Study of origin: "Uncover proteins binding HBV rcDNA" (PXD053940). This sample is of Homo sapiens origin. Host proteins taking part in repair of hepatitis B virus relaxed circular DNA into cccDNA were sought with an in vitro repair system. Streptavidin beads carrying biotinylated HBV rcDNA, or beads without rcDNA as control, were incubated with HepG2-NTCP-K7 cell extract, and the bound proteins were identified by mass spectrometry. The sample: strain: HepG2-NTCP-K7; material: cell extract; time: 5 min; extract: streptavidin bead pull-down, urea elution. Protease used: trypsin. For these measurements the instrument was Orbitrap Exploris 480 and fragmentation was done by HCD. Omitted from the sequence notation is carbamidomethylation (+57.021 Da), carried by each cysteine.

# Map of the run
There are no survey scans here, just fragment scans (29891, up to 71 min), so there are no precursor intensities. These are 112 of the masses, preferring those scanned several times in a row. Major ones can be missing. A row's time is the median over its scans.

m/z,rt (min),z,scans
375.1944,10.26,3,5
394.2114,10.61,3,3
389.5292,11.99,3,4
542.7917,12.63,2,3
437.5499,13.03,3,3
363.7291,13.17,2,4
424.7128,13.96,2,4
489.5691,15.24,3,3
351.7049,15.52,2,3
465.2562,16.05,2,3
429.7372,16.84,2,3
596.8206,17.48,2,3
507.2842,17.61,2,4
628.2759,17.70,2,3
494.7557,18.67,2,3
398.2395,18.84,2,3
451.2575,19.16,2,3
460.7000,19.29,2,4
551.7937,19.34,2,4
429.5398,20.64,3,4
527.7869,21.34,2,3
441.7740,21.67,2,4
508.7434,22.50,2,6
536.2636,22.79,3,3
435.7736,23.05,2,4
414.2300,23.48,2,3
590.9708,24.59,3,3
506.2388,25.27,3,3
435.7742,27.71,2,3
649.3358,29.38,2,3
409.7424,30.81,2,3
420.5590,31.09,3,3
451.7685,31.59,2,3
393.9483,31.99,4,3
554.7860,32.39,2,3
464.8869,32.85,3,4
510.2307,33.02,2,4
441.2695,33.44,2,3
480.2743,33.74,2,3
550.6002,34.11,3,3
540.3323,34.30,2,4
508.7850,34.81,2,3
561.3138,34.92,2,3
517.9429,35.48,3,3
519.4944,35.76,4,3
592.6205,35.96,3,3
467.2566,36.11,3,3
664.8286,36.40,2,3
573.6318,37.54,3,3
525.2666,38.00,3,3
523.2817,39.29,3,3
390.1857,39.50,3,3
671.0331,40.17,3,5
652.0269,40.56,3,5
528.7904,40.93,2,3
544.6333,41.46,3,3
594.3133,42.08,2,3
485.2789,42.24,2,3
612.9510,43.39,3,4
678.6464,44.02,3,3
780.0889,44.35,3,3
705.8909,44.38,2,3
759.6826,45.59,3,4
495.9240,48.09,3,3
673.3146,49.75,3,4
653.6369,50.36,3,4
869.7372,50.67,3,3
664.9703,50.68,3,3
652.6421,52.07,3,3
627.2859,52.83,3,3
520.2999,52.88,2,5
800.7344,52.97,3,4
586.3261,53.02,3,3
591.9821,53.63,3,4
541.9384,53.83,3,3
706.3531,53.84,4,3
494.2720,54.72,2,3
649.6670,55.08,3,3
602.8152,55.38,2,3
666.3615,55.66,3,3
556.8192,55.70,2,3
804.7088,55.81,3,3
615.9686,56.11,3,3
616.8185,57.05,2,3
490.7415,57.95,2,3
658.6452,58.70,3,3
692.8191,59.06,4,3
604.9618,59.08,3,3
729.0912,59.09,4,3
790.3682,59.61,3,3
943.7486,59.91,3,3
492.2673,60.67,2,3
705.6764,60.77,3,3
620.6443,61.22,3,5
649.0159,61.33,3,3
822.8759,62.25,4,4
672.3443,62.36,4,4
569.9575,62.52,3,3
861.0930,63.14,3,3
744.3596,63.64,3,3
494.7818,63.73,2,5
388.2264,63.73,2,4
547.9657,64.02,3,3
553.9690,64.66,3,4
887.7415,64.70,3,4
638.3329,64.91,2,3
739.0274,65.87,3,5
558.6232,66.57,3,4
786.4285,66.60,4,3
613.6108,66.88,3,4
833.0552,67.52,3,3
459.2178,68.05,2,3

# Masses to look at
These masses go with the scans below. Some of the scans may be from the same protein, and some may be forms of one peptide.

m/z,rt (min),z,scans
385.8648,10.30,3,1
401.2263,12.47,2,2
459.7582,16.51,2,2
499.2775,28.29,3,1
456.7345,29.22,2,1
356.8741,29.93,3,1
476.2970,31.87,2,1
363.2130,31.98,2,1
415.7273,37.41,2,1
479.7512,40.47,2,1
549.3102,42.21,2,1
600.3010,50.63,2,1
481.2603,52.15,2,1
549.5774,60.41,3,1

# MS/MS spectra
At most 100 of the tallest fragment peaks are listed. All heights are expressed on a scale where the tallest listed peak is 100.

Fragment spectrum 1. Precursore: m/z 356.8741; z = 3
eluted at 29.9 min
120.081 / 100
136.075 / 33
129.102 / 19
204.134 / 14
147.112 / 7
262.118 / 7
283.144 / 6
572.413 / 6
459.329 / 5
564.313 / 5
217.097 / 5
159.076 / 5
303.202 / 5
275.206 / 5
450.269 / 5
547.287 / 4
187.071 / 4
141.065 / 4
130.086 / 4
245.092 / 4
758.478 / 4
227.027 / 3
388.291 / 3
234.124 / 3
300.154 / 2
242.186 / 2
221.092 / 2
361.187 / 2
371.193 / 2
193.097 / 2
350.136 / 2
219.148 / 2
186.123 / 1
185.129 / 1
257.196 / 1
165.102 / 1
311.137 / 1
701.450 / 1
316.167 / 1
Fragment assignments: 147.11 -> y1+; 275.21 -> y2+; 388.29 -> y3+; 459.33 -> y4+; 572.41 -> y5+; 701.45 -> y6+; 758.48 -> y7+; 311.14 -> b2+; 129.10 -> y1-H2O+; 130.09 -> y1-NH3+; 257.20 -> y2-H2O+; 283.14 -> a2+; 159.08 -> int. GE-CO; 185.13 -> int. LA; 187.07 -> int. GE; 193.10 -> int. YG-CO; 221.09 -> int. YG; 242.19 -> int. LK; 300.15 -> int. GEL; 350.14 -> int. YGE; 371.19 -> int. GELA; 120.08 -> imm F; 136.08 -> imm Y
Proposed peptide: FYGELALKK [0.99]

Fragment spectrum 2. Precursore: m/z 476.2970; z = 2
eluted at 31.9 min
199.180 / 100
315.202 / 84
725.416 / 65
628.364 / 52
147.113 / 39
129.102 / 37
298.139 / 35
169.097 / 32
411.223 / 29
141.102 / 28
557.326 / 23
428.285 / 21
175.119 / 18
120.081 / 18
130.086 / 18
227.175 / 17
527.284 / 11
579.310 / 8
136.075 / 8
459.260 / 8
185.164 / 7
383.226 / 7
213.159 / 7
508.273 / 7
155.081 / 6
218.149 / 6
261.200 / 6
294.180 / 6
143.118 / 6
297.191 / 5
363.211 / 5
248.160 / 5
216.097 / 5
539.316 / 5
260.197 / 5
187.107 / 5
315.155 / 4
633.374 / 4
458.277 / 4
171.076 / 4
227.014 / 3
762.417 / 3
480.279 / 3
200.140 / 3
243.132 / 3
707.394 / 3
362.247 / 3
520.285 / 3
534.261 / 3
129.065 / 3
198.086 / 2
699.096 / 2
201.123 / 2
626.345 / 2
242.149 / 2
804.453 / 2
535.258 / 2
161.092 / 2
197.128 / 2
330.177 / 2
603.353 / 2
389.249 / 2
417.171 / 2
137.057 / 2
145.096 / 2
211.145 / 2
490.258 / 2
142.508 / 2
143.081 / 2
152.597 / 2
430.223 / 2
Fragment assignments: 147.11 -> y1+; 218.15 -> y2+; 315.20 -> y3+; 428.29 -> y4+; 557.33 -> y5+; 628.36 -> y6+; 725.42 -> y7+; 363.21 -> y7++; 227.18 -> b2+; 129.10 -> y1-H2O+; 130.09 -> y1-NH3+; 200.14 -> y2-H2O+; 201.12 -> y2-NH3+; 297.19 -> y3-H2O+; 539.32 -> y5-H2O+; 199.18 -> a2+; 141.10 -> int. PA-CO; 169.10 -> int. PA; 211.15 -> int. LP; 243.13 -> int. EL; 298.14 -> int. PAE; 411.22 -> int. LPAE; 508.27 -> int. PAELP; 579.31 -> int. PAELPA
Proposed peptide: LLPAELPAK [0.99]

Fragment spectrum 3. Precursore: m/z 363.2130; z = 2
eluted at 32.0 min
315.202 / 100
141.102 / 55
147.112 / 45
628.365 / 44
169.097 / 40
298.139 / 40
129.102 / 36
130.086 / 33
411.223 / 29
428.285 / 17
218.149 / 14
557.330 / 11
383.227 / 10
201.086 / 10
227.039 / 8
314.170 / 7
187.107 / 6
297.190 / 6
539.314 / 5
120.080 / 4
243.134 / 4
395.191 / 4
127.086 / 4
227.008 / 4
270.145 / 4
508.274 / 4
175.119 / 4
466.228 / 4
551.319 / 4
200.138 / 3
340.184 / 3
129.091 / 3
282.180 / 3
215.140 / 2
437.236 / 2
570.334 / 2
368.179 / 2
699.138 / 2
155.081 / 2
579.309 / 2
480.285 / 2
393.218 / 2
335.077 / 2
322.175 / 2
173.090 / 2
Relative to scan 2, this peptide measures about 226.17 Da lighter. Recurring here: that scan's y1+, y2+, y3+, y4+, y5+ and y6+.
Fragment assignments: 147.11 -> y1+; 218.15 -> y2+; 315.20 -> y3+; 428.29 -> y4+; 557.33 -> y5+; 628.37 -> y6+; 169.10 -> b2+; 298.14 -> b3+; 411.22 -> b4+; 508.27 -> b5+; 579.31 -> b6+; 129.10 -> y1-H2O+; 130.09 -> y1-NH3+; 200.14 -> y2-H2O+; 297.19 -> y3-H2O+; 539.31 -> y5-H2O+; 141.10 -> a2+; 270.15 -> a3+; 383.23 -> a4+; 551.32 -> a6+; 173.09 -> int. AE-CO; 201.09 -> int. AE; 215.14 -> int. EL-CO; 243.13 -> int. EL; 282.18 -> int. LPA; 314.17 -> int. AEL; 322.18 -> int. ELP-H2O; 340.18 -> int. ELP
Proposed peptide: PAELPAK [0.99]

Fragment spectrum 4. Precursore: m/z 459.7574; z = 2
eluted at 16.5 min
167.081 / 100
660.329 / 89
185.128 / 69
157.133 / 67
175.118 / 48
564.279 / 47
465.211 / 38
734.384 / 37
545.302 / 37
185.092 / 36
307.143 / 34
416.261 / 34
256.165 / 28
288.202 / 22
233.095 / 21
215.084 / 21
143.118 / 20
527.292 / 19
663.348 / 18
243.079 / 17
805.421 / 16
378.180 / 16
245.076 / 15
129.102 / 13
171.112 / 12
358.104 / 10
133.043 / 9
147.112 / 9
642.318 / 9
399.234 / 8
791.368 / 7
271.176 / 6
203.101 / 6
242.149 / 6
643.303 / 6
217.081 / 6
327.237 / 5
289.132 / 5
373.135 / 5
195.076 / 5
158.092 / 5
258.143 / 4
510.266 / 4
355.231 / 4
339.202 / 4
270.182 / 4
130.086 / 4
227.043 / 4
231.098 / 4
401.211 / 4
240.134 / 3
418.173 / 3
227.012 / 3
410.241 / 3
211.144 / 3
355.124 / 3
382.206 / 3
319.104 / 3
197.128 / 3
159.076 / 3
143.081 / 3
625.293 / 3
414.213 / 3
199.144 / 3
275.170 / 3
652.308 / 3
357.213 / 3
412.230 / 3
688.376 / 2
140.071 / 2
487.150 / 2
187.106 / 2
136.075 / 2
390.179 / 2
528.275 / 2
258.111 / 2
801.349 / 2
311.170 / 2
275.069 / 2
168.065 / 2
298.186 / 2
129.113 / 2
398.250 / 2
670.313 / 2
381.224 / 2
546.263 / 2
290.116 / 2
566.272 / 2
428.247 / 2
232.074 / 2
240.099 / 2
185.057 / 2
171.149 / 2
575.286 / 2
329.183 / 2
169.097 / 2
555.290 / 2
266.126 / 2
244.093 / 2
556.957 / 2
Fragment assignments: 147.11 -> y1+; 307.14 -> y2+; 378.18 -> y3+; 465.21 -> y4+; 564.28 -> y5+; 663.35 -> y6+; 734.38 -> y7+; 805.42 -> y8+; 185.13 -> b2+; 256.17 -> b3+; 355.23 -> b4+; 129.10 -> y1-H2O+; 130.09 -> y1-NH3+; 289.13 -> y2-H2O+; 290.12 -> y2-NH3+; 546.26 -> y5-H2O+; 157.13 -> a2+; 327.24 -> a4+; 240.13 -> int. VSA-H2O; 242.15 -> int. AAV; 258.14 -> int. VSA; 270.18 -> int. AVV; 319.10 -> int. SAC; 357.21 -> int. AVVS; 418.17 -> int. VSAC; 133.04 -> imm C(cam)
Proposed peptide: LAAVVSACK [0.99]

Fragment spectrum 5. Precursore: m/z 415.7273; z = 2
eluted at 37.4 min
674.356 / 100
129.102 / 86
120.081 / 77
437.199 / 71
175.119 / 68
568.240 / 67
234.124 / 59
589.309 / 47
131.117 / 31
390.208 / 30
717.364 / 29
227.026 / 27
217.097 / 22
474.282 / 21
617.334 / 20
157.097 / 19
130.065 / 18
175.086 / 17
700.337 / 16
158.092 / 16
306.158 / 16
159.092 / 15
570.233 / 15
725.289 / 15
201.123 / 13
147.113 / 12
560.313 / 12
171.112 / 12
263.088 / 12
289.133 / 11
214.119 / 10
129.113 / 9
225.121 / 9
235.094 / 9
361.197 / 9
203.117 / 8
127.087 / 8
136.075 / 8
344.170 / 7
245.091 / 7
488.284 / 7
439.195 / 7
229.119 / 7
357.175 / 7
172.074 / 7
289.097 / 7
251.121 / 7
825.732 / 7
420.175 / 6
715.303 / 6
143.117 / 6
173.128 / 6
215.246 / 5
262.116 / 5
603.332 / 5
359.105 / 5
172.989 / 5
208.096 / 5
Fragment assignments: 175.12 -> y1+; 474.28 -> y3+; 674.36 -> y5+; 157.10 -> b2+; 357.18 -> b4+; 158.09 -> y1-NH3+; 129.10 -> a2+; 129.11 -> imm R
Proposed peptide: GVAEQK(carb)R [0.85]

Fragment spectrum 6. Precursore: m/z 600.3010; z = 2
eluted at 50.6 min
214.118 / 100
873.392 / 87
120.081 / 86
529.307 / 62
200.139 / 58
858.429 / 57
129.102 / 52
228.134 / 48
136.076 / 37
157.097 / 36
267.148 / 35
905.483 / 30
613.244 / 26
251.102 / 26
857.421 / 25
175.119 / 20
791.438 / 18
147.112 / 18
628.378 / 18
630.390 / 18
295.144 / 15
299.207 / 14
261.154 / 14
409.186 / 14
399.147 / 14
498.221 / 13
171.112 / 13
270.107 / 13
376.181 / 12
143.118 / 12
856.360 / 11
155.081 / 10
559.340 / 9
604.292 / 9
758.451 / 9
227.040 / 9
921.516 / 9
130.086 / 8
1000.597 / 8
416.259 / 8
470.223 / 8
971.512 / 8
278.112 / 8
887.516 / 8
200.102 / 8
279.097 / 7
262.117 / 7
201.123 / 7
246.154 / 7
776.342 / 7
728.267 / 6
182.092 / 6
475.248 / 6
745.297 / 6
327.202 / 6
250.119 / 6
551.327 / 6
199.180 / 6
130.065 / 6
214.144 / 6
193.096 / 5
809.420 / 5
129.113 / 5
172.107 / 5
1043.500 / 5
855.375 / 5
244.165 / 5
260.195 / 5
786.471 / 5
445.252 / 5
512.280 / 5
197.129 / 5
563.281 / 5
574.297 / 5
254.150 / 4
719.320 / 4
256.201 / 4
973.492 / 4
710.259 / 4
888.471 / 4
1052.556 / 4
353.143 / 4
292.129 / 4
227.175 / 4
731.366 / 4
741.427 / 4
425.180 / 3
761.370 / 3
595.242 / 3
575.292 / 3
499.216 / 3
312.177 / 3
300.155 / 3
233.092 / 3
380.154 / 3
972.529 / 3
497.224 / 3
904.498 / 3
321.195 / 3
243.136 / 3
Fragment assignments: 147.11 -> y1+; 261.15 -> y2+; 376.18 -> y3+; 475.25 -> y4+; 604.29 -> y5+; 719.32 -> y6+; 776.34 -> y7+; 873.39 -> y8+; 1043.50 -> y10+; 157.10 -> b1+; 214.12 -> b2+; 327.20 -> b3+; 130.09 -> y1-NH3+; 855.38 -> y8-H2O+; 856.36 -> y8-NH3+; 129.10 -> a1+; 299.21 -> a3+; 270.11 -> int. PGD; 399.15 -> int. PGDE; 498.22 -> int. PGDEV; 613.24 -> int. PGDEVD
Proposed peptide: (carb)-LGLPGDEVDNK [0.90]

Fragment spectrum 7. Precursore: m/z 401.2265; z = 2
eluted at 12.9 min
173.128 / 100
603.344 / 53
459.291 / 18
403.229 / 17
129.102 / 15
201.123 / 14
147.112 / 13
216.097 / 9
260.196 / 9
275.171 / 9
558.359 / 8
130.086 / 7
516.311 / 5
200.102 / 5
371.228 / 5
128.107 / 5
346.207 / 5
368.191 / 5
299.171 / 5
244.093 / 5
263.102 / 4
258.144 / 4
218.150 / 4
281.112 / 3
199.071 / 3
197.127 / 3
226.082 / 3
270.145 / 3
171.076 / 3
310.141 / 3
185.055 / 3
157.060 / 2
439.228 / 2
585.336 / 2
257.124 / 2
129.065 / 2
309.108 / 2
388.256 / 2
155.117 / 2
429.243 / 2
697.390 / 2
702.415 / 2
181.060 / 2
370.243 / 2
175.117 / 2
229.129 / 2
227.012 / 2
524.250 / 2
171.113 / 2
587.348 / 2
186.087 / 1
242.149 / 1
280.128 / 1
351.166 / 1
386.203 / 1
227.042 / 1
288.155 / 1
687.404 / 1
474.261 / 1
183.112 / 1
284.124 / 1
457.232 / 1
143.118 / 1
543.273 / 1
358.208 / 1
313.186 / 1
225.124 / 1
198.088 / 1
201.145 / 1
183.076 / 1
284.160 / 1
Fragment assignments: 147.11 -> y1+; 260.20 -> y2+; 388.26 -> y3+; 459.29 -> y4+; 558.36 -> y5+; 687.40 -> y6+; 244.09 -> b2+; 129.10 -> y1-H2O+; 130.09 -> y1-NH3+; 370.24 -> y3-H2O+; 371.23 -> y3-NH3+; 226.08 -> b2-H2O+; 524.25 -> b5-H2O+; 216.10 -> a2+; 299.17 -> int. VAQ; 313.19 -> int. AQL
Proposed peptide: NEVAQLK [0.99]

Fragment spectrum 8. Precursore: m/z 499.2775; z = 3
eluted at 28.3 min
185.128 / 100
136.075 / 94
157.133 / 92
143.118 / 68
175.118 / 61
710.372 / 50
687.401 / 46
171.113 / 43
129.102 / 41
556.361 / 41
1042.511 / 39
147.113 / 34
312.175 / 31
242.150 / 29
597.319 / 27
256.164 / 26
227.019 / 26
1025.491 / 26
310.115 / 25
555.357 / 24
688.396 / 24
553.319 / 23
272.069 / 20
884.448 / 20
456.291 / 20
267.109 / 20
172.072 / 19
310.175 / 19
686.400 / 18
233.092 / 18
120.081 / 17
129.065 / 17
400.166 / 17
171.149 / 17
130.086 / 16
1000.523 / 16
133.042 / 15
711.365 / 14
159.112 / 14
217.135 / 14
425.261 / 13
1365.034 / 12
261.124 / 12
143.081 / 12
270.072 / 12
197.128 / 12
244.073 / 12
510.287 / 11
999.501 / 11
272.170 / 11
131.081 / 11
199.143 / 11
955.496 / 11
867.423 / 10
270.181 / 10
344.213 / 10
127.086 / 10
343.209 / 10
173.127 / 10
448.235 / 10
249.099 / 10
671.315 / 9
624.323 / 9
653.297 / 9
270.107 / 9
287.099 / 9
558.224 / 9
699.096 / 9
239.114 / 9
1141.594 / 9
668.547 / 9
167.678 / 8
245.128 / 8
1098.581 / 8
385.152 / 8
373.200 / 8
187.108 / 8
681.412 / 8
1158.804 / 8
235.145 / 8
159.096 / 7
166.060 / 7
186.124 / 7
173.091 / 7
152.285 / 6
Compared with scan 4, this peptide measures about 577.31 Da heavier. The peaks in common include that scan's b2+ and b3+. Moved by the same mass: scan 4's y2+ to 884.45 (y6+ here), y3+ to 955.50 (y7+ here), y4+ to 1042.51 (y8+ here), y5+ to 1141.59 (y9+ here).
Fragment assignments: 175.12 -> y1+; 312.18 -> y2+; 425.26 -> y3+; 553.32 -> y4+; 884.45 -> y6+; 955.50 -> y7+; 1042.51 -> y8+; 1141.59 -> y9+; 185.13 -> b2+; 256.16 -> b3+; 867.42 -> y6-NH3+; 1025.49 -> y8-NH3+; 157.13 -> a2+; 242.15 -> int. AAV; 270.18 -> int. AVV; 133.04 -> imm C(cam)
Proposed peptide: LAAVVSACK(carb)QLHR [0.90]

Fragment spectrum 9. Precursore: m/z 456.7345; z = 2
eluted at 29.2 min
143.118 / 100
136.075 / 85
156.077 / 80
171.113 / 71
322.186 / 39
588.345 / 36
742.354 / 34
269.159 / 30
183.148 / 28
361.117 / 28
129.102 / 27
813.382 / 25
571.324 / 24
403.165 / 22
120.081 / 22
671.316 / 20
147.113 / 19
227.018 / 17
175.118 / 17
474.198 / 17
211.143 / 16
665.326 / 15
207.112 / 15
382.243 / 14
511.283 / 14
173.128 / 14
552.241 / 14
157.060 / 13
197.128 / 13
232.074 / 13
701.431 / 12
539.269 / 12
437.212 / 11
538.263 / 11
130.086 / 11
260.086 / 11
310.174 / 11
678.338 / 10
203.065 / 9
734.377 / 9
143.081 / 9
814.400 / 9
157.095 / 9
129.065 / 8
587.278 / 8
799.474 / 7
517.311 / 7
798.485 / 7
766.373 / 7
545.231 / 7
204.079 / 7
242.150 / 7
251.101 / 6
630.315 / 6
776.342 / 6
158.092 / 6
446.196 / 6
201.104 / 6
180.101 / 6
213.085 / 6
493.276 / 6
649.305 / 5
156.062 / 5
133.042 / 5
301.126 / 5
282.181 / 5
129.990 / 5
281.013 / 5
Fragment assignments: 156.08 -> y1+; 269.16 -> y2+; 382.24 -> y3+; 511.28 -> y4+; 671.32 -> y5+; 742.35 -> y6+; 813.38 -> y7+; 171.11 -> b2+; 242.15 -> b3+; 493.28 -> y4-H2O+; 143.12 -> a2+; 361.12 -> int. ACE; 403.17 -> int. CEL; 474.20 -> int. ACEL; 133.04 -> imm C(cam)
Proposed peptide: VAACELLH [0.99]

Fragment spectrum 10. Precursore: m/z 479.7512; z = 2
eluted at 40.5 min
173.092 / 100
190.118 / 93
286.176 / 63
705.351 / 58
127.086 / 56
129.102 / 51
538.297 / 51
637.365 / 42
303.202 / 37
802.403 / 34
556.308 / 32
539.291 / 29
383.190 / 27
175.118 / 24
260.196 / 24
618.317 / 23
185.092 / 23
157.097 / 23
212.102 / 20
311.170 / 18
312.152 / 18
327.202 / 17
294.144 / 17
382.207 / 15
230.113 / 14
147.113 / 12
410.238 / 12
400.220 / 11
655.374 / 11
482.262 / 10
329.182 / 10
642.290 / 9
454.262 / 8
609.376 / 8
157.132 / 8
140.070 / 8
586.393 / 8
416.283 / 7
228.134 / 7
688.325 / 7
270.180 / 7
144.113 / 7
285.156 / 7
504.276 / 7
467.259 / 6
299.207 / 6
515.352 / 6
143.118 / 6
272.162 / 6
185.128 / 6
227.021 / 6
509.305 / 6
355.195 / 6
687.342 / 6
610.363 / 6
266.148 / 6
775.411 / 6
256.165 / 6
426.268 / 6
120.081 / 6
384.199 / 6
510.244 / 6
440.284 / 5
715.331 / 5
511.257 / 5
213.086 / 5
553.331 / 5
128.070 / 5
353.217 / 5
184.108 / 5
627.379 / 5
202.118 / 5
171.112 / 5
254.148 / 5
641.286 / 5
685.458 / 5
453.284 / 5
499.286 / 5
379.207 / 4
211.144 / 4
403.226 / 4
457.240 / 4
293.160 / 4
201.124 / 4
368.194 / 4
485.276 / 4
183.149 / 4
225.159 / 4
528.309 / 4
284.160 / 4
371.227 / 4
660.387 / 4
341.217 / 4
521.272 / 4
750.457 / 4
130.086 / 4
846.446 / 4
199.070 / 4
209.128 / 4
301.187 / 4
Fragment assignments: 175.12 -> y1+; 403.23 -> y3+; 504.28 -> y4+; 618.32 -> y5+; 705.35 -> y6+; 802.40 -> y7+; 157.10 -> b1+; 254.15 -> b2+; 687.34 -> y6-H2O+; 688.33 -> y6-NH3+; 129.10 -> a1+
Proposed peptide: (carb)-LPSNTLDR [0.80]

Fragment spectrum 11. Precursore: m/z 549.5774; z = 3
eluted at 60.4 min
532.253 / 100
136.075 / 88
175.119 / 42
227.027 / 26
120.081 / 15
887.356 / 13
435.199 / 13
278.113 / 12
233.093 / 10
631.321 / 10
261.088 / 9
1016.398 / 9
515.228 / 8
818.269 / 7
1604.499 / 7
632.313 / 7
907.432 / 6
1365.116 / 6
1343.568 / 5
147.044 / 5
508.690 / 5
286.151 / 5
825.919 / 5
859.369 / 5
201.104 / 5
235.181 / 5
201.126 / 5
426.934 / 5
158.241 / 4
Fragment assignments: 175.12 -> y1+; 435.20 -> y3+; 532.25 -> y4+; 631.32 -> y5+; 278.11 -> b2+; 887.36 -> b7+; 1016.40 -> b8+; 1343.57 -> b11+; 286.15 -> y2-H2O+; 515.23 -> y4-NH3+; 261.09 -> b2-NH3+; 859.37 -> a7+; 120.08 -> imm F; 136.08 -> imm Y
Proposed peptide: YNFPVEVEVPMER, carrying a calcium ion in place of two protons (+37.947 Da) at an undetermined site [0.90]

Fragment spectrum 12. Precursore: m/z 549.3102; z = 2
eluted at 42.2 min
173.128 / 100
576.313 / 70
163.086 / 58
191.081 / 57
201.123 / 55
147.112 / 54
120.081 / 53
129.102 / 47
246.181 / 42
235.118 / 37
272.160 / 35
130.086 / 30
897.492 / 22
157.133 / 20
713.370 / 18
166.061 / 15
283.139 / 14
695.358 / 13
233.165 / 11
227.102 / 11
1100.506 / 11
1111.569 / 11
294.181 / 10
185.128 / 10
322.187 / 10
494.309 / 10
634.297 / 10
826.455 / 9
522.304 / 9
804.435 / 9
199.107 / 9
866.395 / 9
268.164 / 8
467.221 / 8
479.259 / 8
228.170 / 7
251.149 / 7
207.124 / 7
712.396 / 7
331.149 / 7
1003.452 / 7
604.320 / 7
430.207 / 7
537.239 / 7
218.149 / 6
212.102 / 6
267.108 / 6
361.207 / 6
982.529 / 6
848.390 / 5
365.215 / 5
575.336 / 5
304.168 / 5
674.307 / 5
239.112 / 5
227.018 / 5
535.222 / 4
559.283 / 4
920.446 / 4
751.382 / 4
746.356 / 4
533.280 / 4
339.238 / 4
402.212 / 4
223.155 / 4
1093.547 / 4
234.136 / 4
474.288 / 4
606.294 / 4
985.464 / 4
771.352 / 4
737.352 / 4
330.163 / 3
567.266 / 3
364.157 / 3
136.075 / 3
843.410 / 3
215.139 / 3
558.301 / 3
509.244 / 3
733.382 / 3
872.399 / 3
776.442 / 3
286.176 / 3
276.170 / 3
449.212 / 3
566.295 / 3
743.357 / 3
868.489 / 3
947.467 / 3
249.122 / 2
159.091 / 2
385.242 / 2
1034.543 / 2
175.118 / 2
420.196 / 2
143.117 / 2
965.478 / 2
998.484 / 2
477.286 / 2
Fragment assignments: 147.11 -> y1+; 294.18 -> y2+; 365.22 -> y3+; 479.26 -> y4+; 576.31 -> y5+; 713.37 -> y6+; 826.46 -> y7+; 897.49 -> y8+; 201.12 -> b2+; 272.16 -> b3+; 385.24 -> b4+; 522.30 -> b5+; 804.44 -> b8+; 129.10 -> y1-H2O+; 130.09 -> y1-NH3+; 276.17 -> y2-H2O+; 559.28 -> y5-NH3+; 173.13 -> a2+; 494.31 -> a5+; 776.44 -> a8+; 157.13 -> int. LA-CO; 185.13 -> int. LA; 207.12 -> int. HP-CO; 212.10 -> int. PN; 223.16 -> int. LH-CO; 235.12 -> int. HP; 251.15 -> int. LH; 283.14 -> int. PNA; 322.19 -> int. ALH; 420.20 -> int. HPNA; 430.21 -> int. PNAF; 120.08 -> imm F
Proposed peptide: SLALHPNAFK [0.99]

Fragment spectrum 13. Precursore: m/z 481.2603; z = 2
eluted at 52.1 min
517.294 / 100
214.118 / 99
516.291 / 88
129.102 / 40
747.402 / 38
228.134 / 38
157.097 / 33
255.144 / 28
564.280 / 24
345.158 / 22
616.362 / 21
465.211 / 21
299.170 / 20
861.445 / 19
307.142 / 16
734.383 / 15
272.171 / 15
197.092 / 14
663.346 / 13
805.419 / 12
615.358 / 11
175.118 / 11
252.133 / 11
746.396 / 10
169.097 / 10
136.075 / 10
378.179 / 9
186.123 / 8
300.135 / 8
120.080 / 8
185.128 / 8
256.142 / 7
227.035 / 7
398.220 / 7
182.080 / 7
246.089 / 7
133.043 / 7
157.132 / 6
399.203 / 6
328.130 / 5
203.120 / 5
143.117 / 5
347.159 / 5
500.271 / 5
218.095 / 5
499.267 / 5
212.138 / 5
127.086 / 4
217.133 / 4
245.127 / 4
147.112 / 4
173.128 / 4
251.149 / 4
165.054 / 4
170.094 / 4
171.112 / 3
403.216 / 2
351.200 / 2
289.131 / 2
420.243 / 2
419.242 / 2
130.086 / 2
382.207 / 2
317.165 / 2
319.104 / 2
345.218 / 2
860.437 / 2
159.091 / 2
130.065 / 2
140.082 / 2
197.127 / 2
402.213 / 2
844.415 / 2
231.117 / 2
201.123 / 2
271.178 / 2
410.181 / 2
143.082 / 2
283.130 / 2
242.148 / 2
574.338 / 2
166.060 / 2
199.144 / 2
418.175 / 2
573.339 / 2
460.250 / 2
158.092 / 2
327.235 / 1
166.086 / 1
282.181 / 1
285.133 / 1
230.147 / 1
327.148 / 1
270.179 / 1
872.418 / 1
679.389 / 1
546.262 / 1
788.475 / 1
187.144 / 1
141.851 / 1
Compared with scan 4, the neutral mass is about 43.01 Da heavier. The peaks in common include scan 4's y1+, y2+, y3+, y4+, y5+, y6+, y7+ and y8+. Shifted by that mass: that scan's b2+ to 228.13, b3+ to 299.17.
Fragment assignments: 147.11 -> y1+; 307.14 -> y2+; 378.18 -> y3+; 465.21 -> y4+; 564.28 -> y5+; 663.35 -> y6+; 734.38 -> y7+; 805.42 -> y8+; 403.22 -> y8++; 157.10 -> b1+; 228.13 -> b2+; 299.17 -> b3+; 130.09 -> y1-NH3+; 289.13 -> y2-H2O+; 129.10 -> a1+; 271.18 -> a3+; 242.15 -> int. AAV; 270.18 -> int. AVV; 319.10 -> int. SAC; 418.18 -> int. VSAC; 133.04 -> imm C(cam)
Proposed peptide: (carb)-LAAVVSACK [0.90]

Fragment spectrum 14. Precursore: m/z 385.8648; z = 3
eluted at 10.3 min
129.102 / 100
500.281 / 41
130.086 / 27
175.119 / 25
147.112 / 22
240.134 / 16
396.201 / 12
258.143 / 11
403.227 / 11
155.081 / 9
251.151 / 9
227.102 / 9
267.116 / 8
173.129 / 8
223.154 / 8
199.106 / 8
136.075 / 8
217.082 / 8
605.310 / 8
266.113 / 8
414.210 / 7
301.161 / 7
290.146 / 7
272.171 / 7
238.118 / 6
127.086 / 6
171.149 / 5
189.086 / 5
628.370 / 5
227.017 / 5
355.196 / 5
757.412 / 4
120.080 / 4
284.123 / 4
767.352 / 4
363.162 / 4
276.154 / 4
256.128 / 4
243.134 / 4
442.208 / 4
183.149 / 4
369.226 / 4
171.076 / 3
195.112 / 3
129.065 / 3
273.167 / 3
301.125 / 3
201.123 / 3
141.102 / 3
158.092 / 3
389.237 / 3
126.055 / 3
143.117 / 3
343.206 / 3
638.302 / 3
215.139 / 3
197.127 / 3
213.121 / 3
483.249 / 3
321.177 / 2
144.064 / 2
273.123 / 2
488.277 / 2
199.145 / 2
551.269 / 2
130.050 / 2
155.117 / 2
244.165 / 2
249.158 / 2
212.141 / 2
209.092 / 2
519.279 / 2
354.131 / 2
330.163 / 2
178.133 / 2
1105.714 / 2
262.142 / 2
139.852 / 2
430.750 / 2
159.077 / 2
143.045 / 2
Fragment assignments: 147.11 -> y1+; 276.15 -> y2+; 389.24 -> y3+; 605.31 -> y5+; 251.15 -> b2+; 414.21 -> b3+; 551.27 -> b4+; 638.30 -> b5+; 767.35 -> b6+; 129.10 -> y1-H2O+; 130.09 -> y1-NH3+; 258.14 -> y2-H2O+; 396.20 -> b3-H2O+; 223.15 -> a2+; 330.16 -> int. SEL; 136.08 -> imm Y
Proposed peptide: HIYHSELEK [0.99]

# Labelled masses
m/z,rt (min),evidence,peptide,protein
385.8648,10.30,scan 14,HIYHSELEK,PBX2
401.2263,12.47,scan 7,NEVAQLK,ATF2 (or a close relative)
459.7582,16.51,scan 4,LAAVVSACK,PRKDC
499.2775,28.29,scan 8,LAAVVSACK(carb)QLHR,PRKDC
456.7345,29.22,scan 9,VAACELLH,PRKDC
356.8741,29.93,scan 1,FYGELALKK,PRKDC
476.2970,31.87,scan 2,LLPAELPAK,PRKDC
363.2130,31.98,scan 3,PAELPAK,PRKDC (or a close relative)
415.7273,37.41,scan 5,GVAEQK(carb)R,PRKDC
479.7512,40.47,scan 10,(carb)-LPSNTLDR (uncertain),"PRKDC, if the peptide is right"
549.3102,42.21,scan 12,SLALHPNAFK,PRKDC
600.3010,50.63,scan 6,(carb)-LGLPGDEVDNK,PRKDC
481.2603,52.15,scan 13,(carb)-LAAVVSACK,PRKDC
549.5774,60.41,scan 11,"YNFPVEVEVPMER, carrying a calcium ion in place of two protons (+37.947 Da) at an undetermined site",PRKDC

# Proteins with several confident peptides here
- Scans 1, 2, 3, 4, 5, 6, 8, 9, 11, 12 and 13: 10 peptides of DNA-dependent protein kinase catalytic subunit (PRKDC, P78527). These scans cover residues 156-164, 928-935, 1065-1074, 1448-1460, 1988-2000, 2705-2715, 2747-2753 and 2900-2908 of its 4128 residues. 1 of the peptides could also come from a close relative. Scan 10 may belong here too.